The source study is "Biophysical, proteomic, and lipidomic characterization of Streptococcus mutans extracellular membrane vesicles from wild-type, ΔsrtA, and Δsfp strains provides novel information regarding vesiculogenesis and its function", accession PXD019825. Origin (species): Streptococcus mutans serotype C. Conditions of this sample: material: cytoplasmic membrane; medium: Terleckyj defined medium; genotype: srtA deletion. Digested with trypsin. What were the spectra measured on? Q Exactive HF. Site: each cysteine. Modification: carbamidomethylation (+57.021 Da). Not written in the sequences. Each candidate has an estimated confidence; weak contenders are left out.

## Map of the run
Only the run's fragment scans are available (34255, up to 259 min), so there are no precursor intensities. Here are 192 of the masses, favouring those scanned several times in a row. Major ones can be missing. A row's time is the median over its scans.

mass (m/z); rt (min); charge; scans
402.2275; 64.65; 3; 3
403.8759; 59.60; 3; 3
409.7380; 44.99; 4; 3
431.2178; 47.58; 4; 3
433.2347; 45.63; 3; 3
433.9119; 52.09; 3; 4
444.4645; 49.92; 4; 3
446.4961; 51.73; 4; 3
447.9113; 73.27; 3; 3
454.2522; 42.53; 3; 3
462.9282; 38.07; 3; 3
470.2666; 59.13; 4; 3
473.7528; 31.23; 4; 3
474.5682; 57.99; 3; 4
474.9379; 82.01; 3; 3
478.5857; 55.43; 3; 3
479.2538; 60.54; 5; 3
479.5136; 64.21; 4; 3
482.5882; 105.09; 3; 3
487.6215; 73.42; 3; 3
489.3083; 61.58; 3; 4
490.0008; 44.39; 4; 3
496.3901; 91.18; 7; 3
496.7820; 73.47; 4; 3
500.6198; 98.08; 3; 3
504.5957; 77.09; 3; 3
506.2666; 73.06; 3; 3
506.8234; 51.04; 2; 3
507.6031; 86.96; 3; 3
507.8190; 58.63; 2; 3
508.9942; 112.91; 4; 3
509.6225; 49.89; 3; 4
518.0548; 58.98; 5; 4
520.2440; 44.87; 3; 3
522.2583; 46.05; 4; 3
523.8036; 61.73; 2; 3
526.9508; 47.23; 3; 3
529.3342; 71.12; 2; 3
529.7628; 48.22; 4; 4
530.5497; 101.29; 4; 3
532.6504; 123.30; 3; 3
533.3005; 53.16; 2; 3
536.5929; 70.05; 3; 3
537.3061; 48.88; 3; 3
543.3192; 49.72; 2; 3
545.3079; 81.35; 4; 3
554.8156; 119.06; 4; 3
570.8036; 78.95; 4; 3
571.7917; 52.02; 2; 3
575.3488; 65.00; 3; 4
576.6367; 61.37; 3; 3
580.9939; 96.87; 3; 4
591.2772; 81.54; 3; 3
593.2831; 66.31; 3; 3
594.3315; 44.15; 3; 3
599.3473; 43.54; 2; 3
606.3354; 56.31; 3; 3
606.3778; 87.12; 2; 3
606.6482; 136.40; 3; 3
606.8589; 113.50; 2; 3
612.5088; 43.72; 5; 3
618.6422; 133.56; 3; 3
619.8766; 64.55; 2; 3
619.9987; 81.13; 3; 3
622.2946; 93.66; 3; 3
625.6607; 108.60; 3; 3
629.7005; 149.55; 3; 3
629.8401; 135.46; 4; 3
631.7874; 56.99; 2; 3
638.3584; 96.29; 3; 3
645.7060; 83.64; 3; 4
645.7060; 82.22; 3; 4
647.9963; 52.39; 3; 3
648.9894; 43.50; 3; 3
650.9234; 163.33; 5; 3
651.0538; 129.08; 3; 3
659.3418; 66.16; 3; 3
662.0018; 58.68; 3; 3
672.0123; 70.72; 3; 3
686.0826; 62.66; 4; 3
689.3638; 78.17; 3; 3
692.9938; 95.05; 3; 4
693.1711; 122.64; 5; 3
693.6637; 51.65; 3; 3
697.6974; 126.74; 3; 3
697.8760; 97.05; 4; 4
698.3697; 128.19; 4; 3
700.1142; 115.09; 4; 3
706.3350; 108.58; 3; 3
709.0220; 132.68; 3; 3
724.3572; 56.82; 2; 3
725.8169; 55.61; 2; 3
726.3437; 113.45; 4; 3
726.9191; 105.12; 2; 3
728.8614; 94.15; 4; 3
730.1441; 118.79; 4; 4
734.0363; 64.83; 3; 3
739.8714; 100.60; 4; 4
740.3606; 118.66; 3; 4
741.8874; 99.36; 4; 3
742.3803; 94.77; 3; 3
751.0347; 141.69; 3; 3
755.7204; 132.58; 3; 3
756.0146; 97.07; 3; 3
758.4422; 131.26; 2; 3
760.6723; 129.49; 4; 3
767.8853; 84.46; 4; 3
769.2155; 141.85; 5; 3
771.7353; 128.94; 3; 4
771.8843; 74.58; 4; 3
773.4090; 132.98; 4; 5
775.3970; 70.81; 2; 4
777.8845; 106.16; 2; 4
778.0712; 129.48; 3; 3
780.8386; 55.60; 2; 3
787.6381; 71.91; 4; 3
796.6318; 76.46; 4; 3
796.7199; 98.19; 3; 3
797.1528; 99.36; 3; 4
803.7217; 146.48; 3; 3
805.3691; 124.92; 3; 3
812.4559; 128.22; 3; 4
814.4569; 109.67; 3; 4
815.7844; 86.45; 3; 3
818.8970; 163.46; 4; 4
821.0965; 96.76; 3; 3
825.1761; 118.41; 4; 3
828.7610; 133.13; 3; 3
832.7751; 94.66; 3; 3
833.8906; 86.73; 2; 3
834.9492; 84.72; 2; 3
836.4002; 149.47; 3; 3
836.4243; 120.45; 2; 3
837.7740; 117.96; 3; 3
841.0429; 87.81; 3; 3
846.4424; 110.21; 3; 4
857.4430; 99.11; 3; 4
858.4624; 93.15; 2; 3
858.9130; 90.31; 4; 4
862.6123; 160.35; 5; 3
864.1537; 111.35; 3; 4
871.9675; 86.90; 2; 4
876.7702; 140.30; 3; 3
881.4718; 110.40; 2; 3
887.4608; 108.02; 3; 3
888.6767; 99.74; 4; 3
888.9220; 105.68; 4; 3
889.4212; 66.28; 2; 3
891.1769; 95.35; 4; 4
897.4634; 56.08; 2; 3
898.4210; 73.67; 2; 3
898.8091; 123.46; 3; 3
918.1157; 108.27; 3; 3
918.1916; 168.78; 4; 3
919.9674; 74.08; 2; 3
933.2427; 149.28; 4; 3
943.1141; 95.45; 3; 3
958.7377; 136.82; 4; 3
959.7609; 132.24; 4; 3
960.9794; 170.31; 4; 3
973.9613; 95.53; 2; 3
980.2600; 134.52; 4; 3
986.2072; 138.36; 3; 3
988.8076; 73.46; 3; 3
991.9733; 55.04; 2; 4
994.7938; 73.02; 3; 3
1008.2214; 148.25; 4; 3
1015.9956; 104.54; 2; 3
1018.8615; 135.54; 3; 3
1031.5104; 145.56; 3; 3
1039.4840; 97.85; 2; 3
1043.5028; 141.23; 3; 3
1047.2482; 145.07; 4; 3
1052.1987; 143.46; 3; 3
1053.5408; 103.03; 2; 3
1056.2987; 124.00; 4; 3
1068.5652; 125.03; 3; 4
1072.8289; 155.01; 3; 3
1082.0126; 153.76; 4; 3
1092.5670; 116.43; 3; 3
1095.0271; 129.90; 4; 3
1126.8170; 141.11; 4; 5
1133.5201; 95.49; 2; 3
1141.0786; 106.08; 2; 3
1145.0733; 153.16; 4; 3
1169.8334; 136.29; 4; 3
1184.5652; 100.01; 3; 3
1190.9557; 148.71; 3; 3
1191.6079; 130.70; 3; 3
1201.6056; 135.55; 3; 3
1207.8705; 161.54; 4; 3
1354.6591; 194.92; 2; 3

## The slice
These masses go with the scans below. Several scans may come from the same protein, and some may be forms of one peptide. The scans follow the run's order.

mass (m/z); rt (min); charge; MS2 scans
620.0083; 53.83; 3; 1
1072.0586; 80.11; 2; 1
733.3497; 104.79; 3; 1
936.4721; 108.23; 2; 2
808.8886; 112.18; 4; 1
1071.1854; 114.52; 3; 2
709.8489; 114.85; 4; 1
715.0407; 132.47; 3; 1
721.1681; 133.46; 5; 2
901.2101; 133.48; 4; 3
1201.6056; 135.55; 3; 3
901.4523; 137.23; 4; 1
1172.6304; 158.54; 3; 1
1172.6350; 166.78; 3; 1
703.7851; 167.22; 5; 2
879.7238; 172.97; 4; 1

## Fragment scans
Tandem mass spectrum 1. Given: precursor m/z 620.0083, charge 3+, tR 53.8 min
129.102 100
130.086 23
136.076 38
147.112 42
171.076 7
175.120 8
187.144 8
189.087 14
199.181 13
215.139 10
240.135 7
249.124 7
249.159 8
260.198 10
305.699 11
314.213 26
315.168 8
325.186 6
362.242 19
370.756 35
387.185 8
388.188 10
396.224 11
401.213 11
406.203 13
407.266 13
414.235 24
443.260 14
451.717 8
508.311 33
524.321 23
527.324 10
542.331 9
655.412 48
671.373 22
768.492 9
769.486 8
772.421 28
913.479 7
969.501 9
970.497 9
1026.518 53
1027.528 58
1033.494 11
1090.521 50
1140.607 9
Putative IDs: {"KADKVLIGGGM(ox)TYTFLK": 0.99}
Peak labels: y1-H2O = 129.102, y1-NH3 = 130.086, imm. Y = 136.076, y1 = 147.112, int(TF) = 249.124, y2 = 260.198, b3 = 315.168, y3 = 407.266, int(ADKV) = 414.235, b4 = 443.260, y7-NH3(2+) = 451.717, y4 = 508.311, b5-H2O = 524.321, b5 = 542.331, b6 = 655.412, y5 = 671.373, b7 = 768.492, y6 = 772.421, y9-CH4SO = 969.501, y9-CH4SO 13C = 970.497, y10-CH4SO = 1026.518, y10-CH4SO 13C = 1027.528, y9 = 1033.494, y10 = 1090.521

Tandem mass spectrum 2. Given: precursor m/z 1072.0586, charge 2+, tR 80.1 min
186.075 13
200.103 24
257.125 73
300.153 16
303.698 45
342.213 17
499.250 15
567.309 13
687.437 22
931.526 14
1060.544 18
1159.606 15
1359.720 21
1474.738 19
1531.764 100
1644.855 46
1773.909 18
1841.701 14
Putative IDs: {"AQGIEIGDSLVEEDKLDIAK": 0.99}
Peak labels: b2 = 200.103, b3 = 257.125, int(GIE) = 300.153, b5 = 499.250, y6 = 687.437, y8 = 931.526, y9 = 1060.544, y10 = 1159.606, y12 = 1359.720, y13 = 1474.738, y14 = 1531.764, y15 = 1644.855, y16 = 1773.909

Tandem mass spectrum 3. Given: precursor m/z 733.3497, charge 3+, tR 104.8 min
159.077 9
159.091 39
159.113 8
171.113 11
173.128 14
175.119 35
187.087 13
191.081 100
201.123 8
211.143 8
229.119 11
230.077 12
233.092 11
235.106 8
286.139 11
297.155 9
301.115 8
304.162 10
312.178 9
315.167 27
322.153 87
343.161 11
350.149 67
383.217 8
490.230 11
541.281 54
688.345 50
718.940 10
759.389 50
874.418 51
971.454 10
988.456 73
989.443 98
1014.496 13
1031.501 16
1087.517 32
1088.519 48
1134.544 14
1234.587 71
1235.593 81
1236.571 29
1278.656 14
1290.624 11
Putative IDs: {"YWASLGDGIFVN(deam)DAFGTAHR": 0.75, "YWASLGDGIFVNDAFGTAHR isolated at M+1": 0.15}
Peak labels for the leading candidate: int(AS) = 159.077, imm. W = 159.091, int(LG) = 171.113, int(SL-CO) = 173.128, y1 = 175.119, int(SL) = 201.123, int(GDG) = 230.077, int(LGD) = 286.139, y2 = 312.178, a2 = 322.153, int(LGDG) = 343.161, b2 = 350.149, y3 = 383.217, y5 = 541.281, y6 = 688.345, y7 = 759.389, y8 = 874.418, y9 = 989.443, y10 = 1088.519, y11 = 1235.593

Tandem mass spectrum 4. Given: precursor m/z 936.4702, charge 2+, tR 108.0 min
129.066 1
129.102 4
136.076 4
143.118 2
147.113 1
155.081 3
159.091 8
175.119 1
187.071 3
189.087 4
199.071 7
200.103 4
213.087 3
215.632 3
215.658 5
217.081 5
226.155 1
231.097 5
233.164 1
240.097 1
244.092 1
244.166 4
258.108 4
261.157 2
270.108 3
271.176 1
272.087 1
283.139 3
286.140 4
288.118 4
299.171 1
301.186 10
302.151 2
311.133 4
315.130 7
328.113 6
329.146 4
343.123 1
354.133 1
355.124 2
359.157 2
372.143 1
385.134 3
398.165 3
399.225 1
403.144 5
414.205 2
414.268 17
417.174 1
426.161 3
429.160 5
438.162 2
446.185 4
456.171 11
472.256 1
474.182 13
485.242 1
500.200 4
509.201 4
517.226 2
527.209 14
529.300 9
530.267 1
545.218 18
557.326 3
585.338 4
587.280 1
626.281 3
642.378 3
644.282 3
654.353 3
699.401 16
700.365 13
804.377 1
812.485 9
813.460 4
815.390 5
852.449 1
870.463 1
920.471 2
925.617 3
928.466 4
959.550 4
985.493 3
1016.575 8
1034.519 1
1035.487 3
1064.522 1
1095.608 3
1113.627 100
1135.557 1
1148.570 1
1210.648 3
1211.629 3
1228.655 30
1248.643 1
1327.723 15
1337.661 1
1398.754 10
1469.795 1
Putative IDs: {"DTEGAAVDPGFLGLDIGPK": 0.99}
Peak labels: int(GA) = 129.066, y1-H2O = 129.102, y1 = 147.113, int(PG) = 155.081, int(EG) = 187.071, a2 = 189.087, b2-H2O = 199.071, int(GAA) = 200.103, int(DP) = 213.087, b2 = 217.081, y2-H2O = 226.155, int(TE) = 231.097, int(FL-CO) = 233.164, int(EGA-H2O) = 240.097, y2 = 244.166, int(EGA) = 258.108, int(FL) = 261.157, int(DPG) = 270.108, int(AVD) = 286.140, int(TEG) = 288.118, int(GAAV) = 299.171, y3 = 301.186, int(PGF) = 302.151, b3-H2O = 328.113, int(EGAA) = 329.146, int(TEGA) = 359.157, b4-H2O = 385.134, int(LGLD) = 399.225, b4 = 403.144, y4 = 414.268, int(DPGF) = 417.174, a5 = 446.185, b5-H2O = 456.171, int(PGFLG) = 472.256, b5 = 474.182, a6 = 517.226, b6-H2O = 527.209, y5 = 529.300, b6 = 545.218, int(PGFLGL) = 585.338, b7-H2O = 626.281, y6 = 642.378, b7 = 644.282, y7 = 699.401, y8 = 812.485, y9 = 959.550, y10 = 1016.575, y11-H2O = 1095.608, y11 = 1113.627, y12-H2O = 1210.648, y12-NH3 = 1211.629, y12 = 1228.655, y13 = 1327.723, y14 = 1398.754, y15 = 1469.795

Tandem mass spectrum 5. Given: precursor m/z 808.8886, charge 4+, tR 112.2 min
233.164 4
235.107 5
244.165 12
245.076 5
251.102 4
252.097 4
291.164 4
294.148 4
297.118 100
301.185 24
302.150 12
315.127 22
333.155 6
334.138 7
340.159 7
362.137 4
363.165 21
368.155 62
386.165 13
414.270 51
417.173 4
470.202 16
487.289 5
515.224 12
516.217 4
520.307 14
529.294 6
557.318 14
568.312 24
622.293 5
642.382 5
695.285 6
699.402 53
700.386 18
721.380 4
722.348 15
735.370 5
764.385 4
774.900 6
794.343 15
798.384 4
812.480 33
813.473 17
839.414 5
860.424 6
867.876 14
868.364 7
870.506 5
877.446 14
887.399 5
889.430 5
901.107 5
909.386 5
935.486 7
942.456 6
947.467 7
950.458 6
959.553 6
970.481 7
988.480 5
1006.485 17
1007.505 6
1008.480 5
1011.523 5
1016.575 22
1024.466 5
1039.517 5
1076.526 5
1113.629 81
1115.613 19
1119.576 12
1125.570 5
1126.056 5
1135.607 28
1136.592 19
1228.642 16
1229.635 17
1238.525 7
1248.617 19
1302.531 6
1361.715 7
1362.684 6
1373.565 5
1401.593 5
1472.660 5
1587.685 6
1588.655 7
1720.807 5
Compared with scan 4, the neutral mass is about 1360.60 Da heavier. The peaks in common include scan 4's y5, y6, y7, y8, y9, y10, y11 and y12.
Putative IDs: {"EANAFADYTEVKDTEGAAVDPGFLGLDIGPK, carrying a sodium ion in place of a proton (+21.982 Da) at an undetermined site": 0.90}
Peak labels: y2 = 244.165, b3-H2O = 297.118, y3 = 301.185, int(PGF) = 302.150, b3 = 315.127, int(NAF) = 333.155, int(FAD) = 334.138, b4-H2O = 368.155, b4 = 386.165, y4 = 414.270, int(DPGF) = 417.173, b5-H2O = 515.224, b5-NH3 = 516.217, y5 = 529.294, y11(2+) = 557.318, y6 = 642.382, y7 = 699.402, y8 = 812.480, y17(2+) = 839.414, b17-NH3(2+) = 909.386, y19(2+) = 947.467, y9 = 959.553, y20(2+) = 1011.523, y10 = 1016.575, y11 = 1113.629, y22(2+) = 1125.570, y12 = 1228.642, y12 13C = 1229.635, y24-H2O(2+) = 1248.617

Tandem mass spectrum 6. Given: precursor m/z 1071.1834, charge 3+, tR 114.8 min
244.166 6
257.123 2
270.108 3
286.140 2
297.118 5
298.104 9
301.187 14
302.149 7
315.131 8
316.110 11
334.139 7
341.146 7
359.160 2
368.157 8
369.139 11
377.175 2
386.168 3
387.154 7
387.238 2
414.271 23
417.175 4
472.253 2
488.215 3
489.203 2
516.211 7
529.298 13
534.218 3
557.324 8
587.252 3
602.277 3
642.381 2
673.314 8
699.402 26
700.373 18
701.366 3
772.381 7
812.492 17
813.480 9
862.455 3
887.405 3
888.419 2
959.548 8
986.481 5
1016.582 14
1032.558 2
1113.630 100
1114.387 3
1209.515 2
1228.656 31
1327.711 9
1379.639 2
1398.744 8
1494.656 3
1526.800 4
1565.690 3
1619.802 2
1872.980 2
Against scan 5, this peptide measures about 21.00 Da lighter. The peaks in common include scan 5's y6, y7, y8, y9, y10, y11, y11(2+) and y12.
Putative IDs: {"EAN(deam)AFADYTEVKDTEGAAVDPGFLGLDIGPK": 0.55}
Peak labels: y2 = 244.166, int(DPG) = 270.108, int(AVD) = 286.140, b3-H2O = 298.104, y3 = 301.187, int(PGF) = 302.149, b3 = 316.110, int(N(deam)AF) = 334.139, b4-H2O = 369.139, b4 = 387.154, y4 = 414.271, int(DPGF) = 417.175, int(PGFLG) = 472.253, b5-H2O = 516.211, y5 = 529.298, b5 = 534.218, y11(2+) = 557.324, b6-H2O = 587.252, y6 = 642.381, y7 = 699.402, y8 = 812.492, y9 = 959.548, y10 = 1016.582, y11 = 1113.630, y12 = 1228.656, y13 = 1327.711, y14 = 1398.744, y16 = 1526.800

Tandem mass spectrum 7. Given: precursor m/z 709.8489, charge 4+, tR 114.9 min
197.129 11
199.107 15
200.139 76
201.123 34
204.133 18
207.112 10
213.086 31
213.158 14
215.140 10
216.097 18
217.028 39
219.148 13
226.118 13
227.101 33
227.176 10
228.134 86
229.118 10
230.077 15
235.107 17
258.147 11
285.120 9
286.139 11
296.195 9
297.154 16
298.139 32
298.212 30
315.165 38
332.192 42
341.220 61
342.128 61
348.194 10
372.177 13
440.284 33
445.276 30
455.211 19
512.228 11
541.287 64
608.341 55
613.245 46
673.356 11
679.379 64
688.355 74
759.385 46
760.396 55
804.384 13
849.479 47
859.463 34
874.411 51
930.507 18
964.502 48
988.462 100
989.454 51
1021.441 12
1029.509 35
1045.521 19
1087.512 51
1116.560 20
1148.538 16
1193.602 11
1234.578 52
Putative IDs: {"DPELGKYWASLGDGIFVNDAFGTAHR": 0.90}
Peak labels: b2 = 213.086, int(GDG) = 230.077, int(LGD) = 286.139, b3 = 342.128, b4 = 455.211, b5 = 512.228, y5 = 541.287, y6 = 688.355, y7 = 759.385, y8 = 874.411, y9 = 988.462, b8 = 989.454, y10 = 1087.512, b21(2+) = 1148.538, y11 = 1234.578

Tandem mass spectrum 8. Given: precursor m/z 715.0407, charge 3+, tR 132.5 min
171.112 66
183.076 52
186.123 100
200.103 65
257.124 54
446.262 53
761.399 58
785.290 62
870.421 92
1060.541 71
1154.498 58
The same neutral mass as scan 2, in a different charge state, but 52 min later. Shared peaks include scan 2's b2, b3 and y9.
Putative IDs: {"AQGIEIGDSLVEEDKLDIAK": 0.60}
Peak labels: int(GI) = 171.112, b2-NH3 = 183.076, b2 = 200.103, b3 = 257.124, y4 = 446.262, y9 = 1060.541

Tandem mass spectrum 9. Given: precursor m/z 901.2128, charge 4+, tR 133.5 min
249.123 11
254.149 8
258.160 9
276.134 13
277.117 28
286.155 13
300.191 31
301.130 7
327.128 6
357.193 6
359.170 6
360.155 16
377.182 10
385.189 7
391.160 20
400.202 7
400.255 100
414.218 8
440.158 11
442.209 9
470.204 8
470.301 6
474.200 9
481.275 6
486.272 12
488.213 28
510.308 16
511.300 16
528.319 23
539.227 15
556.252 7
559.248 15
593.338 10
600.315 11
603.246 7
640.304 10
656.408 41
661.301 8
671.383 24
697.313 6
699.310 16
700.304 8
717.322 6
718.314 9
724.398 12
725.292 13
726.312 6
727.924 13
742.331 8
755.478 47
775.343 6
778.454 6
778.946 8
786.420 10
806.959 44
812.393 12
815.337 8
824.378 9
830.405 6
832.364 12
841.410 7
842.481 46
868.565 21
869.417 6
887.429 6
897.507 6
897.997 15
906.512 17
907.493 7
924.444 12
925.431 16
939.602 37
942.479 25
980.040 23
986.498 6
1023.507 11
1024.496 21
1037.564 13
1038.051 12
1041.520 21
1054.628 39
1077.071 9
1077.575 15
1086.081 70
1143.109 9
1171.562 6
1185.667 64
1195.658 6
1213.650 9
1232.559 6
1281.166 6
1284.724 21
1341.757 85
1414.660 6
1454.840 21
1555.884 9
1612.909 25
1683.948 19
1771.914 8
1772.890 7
Putative IDs: {"TVVWNGPMGVFENPDFQAGTIGVMDAIVKQPGVK": 0.99}
Peak labels: int(FE-CO) = 249.123, int(PGV) = 254.149, int(VW-CO) = 258.160, int(FQ) = 276.134, int(FE) = 277.117, int(VW) = 286.155, b3 = 300.191, int(WN) = 301.130, int(NPD) = 327.128, int(PDF) = 360.155, int(PMGV) = 385.189, int(FEN) = 391.160, y4 = 400.255, y9(2+) = 470.301, int(NPDF) = 474.200, b4 = 486.272, int(FENP) = 488.213, y5 = 528.319, int(PDFQA) = 559.248, y11(2+) = 593.338, b5 = 600.315, b6-NH3 = 640.304, y6 = 656.408, int(PMGVFE) = 661.301, y13(2+) = 671.383, y21(3+) = 724.398, y14(2+) = 727.924, y7 = 755.478, y15(2+) = 778.454, y16(2+) = 806.959, y17(2+) = 842.481, y8 = 868.565, y18-H2O(2+) = 897.507, y18-NH3(2+) = 897.997, y18(2+) = 906.512, b9-H2O = 924.444, b9-NH3 = 925.431, y9 = 939.602, y19(2+) = 980.040, b10-H2O = 1023.507, b10-NH3 = 1024.496, y20(2+) = 1037.564, b10 = 1041.520, y10 = 1054.628, y21-H2O(2+) = 1077.071, y21-NH3(2+) = 1077.575, y21(2+) = 1086.081, y22(2+) = 1143.109, b11-NH3 = 1171.562, y11 = 1185.667, y24(2+) = 1281.166, y12 = 1284.724, y13 = 1341.757, b13-NH3 = 1414.660, y14 = 1454.840, y15 = 1555.884, y16 = 1612.909, y17 = 1683.948

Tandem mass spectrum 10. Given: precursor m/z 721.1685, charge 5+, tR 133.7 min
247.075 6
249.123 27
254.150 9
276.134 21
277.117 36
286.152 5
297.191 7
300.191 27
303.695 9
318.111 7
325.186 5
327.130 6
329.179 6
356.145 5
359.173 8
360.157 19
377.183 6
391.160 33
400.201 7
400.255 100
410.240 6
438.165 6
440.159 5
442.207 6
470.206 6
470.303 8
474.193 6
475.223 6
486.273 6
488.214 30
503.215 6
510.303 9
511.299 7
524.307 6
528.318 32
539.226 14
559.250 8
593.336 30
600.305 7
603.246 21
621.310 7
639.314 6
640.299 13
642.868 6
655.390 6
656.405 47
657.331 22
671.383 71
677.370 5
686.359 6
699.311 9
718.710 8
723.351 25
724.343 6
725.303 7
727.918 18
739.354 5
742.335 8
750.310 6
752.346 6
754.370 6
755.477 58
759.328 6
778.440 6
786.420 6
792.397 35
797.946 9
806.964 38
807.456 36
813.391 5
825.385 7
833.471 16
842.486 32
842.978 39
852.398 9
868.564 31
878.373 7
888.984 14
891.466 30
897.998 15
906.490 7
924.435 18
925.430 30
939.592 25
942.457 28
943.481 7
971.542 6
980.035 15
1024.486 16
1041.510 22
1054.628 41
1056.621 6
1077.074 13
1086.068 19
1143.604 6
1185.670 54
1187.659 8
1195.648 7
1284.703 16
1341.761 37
Same neutral mass as scan 9, in a different charge state and at about the same time. Recurring here: scan 9's y13, y13(2+), y14(2+), y15(2+), y16(2+), y17(2+), y19(2+) and y21(2+).
Putative IDs: {"TVVWNGPMGVFENPDFQAGTIGVMDAIVKQPGVK": 0.99}
Peak labels: int(MD) = 247.075, int(FE-CO) = 249.123, int(PGV) = 254.150, int(FQ) = 276.134, int(FE) = 277.117, b3 = 300.191, int(MDA) = 318.111, int(NPD) = 327.130, int(GTIG) = 329.179, int(PDF) = 360.157, int(FEN) = 391.160, int(VWN) = 400.201, y4 = 400.255, y9(2+) = 470.303, b4 = 486.273, int(FENP) = 488.214, y5 = 528.318, int(PDFQA) = 559.250, y11(2+) = 593.336, b5 = 600.305, b6-H2O = 639.314, b6-NH3 = 640.299, y12(2+) = 642.868, y6 = 656.405, b6 = 657.331, y13(2+) = 671.383, y14(2+) = 727.918, y7 = 755.477, y15(2+) = 778.440, y16-H2O(2+) = 797.946, y16(2+) = 806.964, y17-H2O(2+) = 833.471, y17(2+) = 842.486, y8 = 868.564, y18-NH3(2+) = 897.998, y18(2+) = 906.490, b9-H2O = 924.435, b9-NH3 = 925.430, y9 = 939.592, b9 = 942.457, y19-NH3(2+) = 971.542, y19(2+) = 980.035, b10-NH3 = 1024.486, b10 = 1041.510, y10 = 1054.628, y21-H2O(2+) = 1077.074, y21(2+) = 1086.068, y11 = 1185.670, y13 = 1341.761

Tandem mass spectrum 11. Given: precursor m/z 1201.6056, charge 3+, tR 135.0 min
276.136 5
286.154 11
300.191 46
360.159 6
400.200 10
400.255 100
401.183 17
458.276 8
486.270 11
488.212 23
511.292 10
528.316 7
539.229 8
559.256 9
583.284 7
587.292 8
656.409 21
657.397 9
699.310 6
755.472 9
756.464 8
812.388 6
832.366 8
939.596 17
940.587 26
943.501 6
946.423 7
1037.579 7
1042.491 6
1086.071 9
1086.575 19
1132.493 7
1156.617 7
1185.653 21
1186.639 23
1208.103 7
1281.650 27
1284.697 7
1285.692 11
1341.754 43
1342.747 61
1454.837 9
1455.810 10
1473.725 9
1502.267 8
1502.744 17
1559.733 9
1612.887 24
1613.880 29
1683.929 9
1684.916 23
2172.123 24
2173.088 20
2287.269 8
Relative to scan 9, the neutral mass is about 0.97 Da heavier. The peaks in common include that scan's y6, y7, y9, y11, y13, y14, y16 and y17. Shifted by that mass, divided by the ion's charge: that scan's y21(2+) to 1086.575, y24(2+) to 1281.650.
Putative IDs: {"TVVWNGPMGVFENPDFQ(deam)AGTIGVMDAIVKQPGVK": 0.60, "TVVWNGPMGVFEN(deam)PDFQAGTIGVMDAIVKQPGVK": 0.10}
Peak labels for the leading candidate: int(VW) = 286.154, b3 = 300.191, int(VWN) = 400.200, y4 = 400.255, a4 = 458.276, b4 = 486.270, int(FENP) = 488.212, y5-NH3 = 511.292, y5 = 528.316, b5-NH3 = 583.284, y6 = 656.409, y7 = 755.472, y9 = 939.596, y10-NH3 = 1037.579, y21(2+) = 1086.575, y11 = 1185.653, y23(2+) = 1208.103, y24(2+) = 1281.650, y13 = 1341.754, y13 13C = 1342.747, y14 = 1454.837, y28(2+) = 1473.725, y29(2+) = 1502.267, y16 = 1612.887, y16 13C = 1613.880, y17 = 1683.929, y21 = 2172.123

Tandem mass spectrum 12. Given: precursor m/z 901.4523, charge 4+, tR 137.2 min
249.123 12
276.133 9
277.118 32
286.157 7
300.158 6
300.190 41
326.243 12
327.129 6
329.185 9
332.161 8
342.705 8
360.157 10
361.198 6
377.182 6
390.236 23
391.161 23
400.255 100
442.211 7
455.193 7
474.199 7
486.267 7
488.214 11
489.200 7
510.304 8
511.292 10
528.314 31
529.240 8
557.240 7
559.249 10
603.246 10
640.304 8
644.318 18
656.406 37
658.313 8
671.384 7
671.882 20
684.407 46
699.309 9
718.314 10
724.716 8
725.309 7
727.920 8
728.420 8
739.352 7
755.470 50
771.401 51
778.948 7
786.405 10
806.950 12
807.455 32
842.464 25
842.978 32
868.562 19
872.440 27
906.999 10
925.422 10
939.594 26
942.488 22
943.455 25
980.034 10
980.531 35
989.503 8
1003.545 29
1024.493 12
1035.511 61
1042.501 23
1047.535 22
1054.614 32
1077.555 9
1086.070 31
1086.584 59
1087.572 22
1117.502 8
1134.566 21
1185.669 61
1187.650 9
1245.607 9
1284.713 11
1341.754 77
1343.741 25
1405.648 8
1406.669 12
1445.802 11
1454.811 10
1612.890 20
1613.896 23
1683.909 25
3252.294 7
Against scan 9, the neutral mass is about 0.96 Da heavier. Recurring here: that scan's y13(2+), y14, y14(2+), y16, y16(2+), y17(2+), y19(2+) and y21(2+). Shifted by that mass: that scan's b10 to 1042.501.
Putative IDs: {"TVVWN(deam)GPMGVFENPDFQAGTIGVMDAIVKQPGVK": 0.99}
Peak labels: int(FE-CO) = 249.123, int(FQ) = 276.133, int(FE) = 277.118, b3 = 300.190, int(NPD) = 327.129, int(FEN) = 391.161, y4 = 400.255, int(NPDF) = 474.199, b4 = 486.267, int(FENP) = 488.214, y5-NH3 = 511.292, y5 = 528.314, int(PDFQA) = 559.249, b6-H2O = 640.304, y6 = 656.406, b6 = 658.313, y13(2+) = 671.384, y14(2+) = 727.920, y14(2+) 13C = 728.420, y7 = 755.470, y16(2+) = 806.950, y17(2+) = 842.464, y8 = 868.562, b9-H2O = 925.422, y9 = 939.594, y19(2+) = 980.034, b10-H2O = 1024.493, b10 = 1042.501, y10 = 1054.614, y21-NH3(2+) = 1077.555, y21(2+) = 1086.070, y22-NH3(2+) = 1134.566, y11 = 1185.669, y12 = 1284.713, y13 = 1341.754, y14 = 1454.811, y16 = 1612.890, y16 13C = 1613.896, y17 = 1683.909

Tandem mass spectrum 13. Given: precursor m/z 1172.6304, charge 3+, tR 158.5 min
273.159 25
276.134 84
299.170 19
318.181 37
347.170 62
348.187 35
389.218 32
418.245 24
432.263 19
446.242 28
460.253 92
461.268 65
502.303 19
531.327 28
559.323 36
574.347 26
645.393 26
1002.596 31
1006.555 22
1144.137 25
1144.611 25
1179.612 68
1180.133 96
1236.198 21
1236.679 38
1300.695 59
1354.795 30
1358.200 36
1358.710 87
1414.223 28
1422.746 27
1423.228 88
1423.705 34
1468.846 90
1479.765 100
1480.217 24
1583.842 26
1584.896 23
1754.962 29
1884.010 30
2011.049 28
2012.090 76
Putative IDs: {"AVAGFLLENEIAYIQEAVDN(deam)PVRPFIAILGGSK": 0.70, "AVAGFLLENEIAYIQ(deam)EAVDNPVRPFIAILGGSK": 0.05}
Peak labels for the leading candidate: y3-H2O = 273.159, int(AGF) = 276.134, b4 = 299.170, int(GFL) = 318.181, y4 = 348.187, int(AGFL) = 389.218, a5 = 418.245, b5 = 446.242, y5 = 461.268, a6 = 531.327, b6 = 559.323, y6 = 574.347, y7 = 645.393, y10 = 1002.596, y19(2+) = 1006.555, y21(2+) = 1144.611, y22(2+) = 1180.133, y23(2+) = 1236.679, y13 = 1354.795, y25(2+) = 1358.200, y25(2+) 13C = 1358.710, y26-NH3(2+) = 1414.223, y26(2+) = 1422.746, y15 = 1584.896, y17 = 1754.962, y18 = 1884.010, y19 = 2012.090

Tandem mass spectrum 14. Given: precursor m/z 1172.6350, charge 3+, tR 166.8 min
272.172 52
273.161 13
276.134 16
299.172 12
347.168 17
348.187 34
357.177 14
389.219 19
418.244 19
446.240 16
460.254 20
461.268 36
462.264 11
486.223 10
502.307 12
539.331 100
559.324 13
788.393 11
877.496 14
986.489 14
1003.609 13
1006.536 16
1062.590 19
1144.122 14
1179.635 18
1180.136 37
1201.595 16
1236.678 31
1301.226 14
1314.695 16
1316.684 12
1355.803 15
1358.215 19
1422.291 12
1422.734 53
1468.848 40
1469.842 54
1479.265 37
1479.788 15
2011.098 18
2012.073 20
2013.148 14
Putative IDs: {"AVAGFLLEN(deam)EIAYIQEAVDNPVRPFIAILGGSK": 0.20, "AVAGFLLENEIAYIQ(deam)EAVDNPVRPFIAILGGSK": 0.10}
Peak labels for the leading candidate: y3-H2O = 273.161, int(AGF) = 276.134, b4 = 299.172, y4 = 348.187, int(AGFL) = 389.219, a5 = 418.244, b5 = 446.240, y5 = 461.268, b6 = 559.324, y17(2+) = 877.496, y20(2+) = 1062.590, y21(2+) = 1144.122, y22(2+) = 1179.635, y22(2+) 13C = 1180.136, y25(2+) = 1358.215, y26(2+) = 1422.734, y14 = 1468.848, y14 13C = 1469.842, y27(2+) = 1479.265, y19 = 2011.098

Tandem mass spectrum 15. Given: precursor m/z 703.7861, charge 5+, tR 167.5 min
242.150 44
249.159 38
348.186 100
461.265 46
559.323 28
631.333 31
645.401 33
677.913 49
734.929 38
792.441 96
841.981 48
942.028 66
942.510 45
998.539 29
Putative IDs: {"AVAGFLLENEIAYIQEAVDNPVRPFIAILGGSK": 0.90}
Peak labels: b3 = 242.150, y4 = 348.186, y5 = 461.265, b6 = 559.323, y7 = 645.401, y13(2+) = 677.913, y14(2+) = 734.929, y15(2+) = 792.441, y16(2+) = 841.981, y18(2+) = 942.028

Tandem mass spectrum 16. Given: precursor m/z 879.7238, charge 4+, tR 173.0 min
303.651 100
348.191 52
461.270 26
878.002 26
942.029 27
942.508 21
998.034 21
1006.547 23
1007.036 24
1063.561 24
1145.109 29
Putative IDs: {"AVAGFLLENEIAYIQEAVDN(deam)PVRPFIAILGGSK": 0.40, "AVAGFLLENEIAYIQ(deam)EAVDNPVRPFIAILGGSK": 0.10}
Peak labels for the leading candidate: y4 = 348.191, y5 = 461.270, y17(2+) = 878.002, y18(2+) = 942.508, y19-NH3(2+) = 998.034, y19(2+) = 1006.547

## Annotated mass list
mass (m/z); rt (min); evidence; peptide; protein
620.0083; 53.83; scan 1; KADKVLIGGGM(ox)TYTFLK; pgk
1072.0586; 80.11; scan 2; AQGIEIGDSLVEEDKLDIAK; pgk
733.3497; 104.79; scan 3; YWASLGDGIFVN(deam)DAFGTAHR (uncertain); pgk
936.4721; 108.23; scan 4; DTEGAAVDPGFLGLDIGPK; pgk
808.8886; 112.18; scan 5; EANAFADYTEVKDTEGAAVDPGFLGLDIGPK + a sodium ion in place of a proton (+21.982 Da) (site open); pgk
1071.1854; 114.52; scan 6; EAN(deam)AFADYTEVKDTEGAAVDPGFLGLDIGPK (uncertain); pgk, if the peptide is right
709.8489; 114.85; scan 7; DPELGKYWASLGDGIFVNDAFGTAHR; pgk
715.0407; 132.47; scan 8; AQGIEIGDSLVEEDKLDIAK (uncertain); pgk, if the peptide is right
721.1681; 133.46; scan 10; TVVWNGPMGVFENPDFQAGTIGVMDAIVKQPGVK; pgk
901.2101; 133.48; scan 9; TVVWNGPMGVFENPDFQAGTIGVMDAIVKQPGVK; pgk
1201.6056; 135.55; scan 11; TVVWNGPMGVFENPDFQ(deam)AGTIGVMDAIVKQPGVK (uncertain); pgk, if the peptide is right
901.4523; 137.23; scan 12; TVVWN(deam)GPMGVFENPDFQAGTIGVMDAIVKQPGVK; pgk
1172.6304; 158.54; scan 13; AVAGFLLENEIAYIQEAVDN(deam)PVRPFIAILGGSK (uncertain); pgk, if the peptide is right
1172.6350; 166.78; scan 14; AVAGFLLEN(deam)EIAYIQEAVDNPVRPFIAILGGSK (only a guess); pgk, if the peptide is right
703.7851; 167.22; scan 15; AVAGFLLENEIAYIQEAVDNPVRPFIAILGGSK; pgk
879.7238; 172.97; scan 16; AVAGFLLENEIAYIQEAVDN(deam)PVRPFIAILGGSK (only a guess); pgk, if the peptide is right

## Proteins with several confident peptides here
- Scans 1, 2, 3, 4, 5, 7, 9, 10, 12 and 15: 8 peptides of Phosphoglycerate kinase (pgk, Q8DVV2). These scans cover residues 132-157, 172-204, 218-254, 272-302 and 316-349 of its 398 residues. Scans 6, 8, 11, 13, 14 and 16 may belong here too.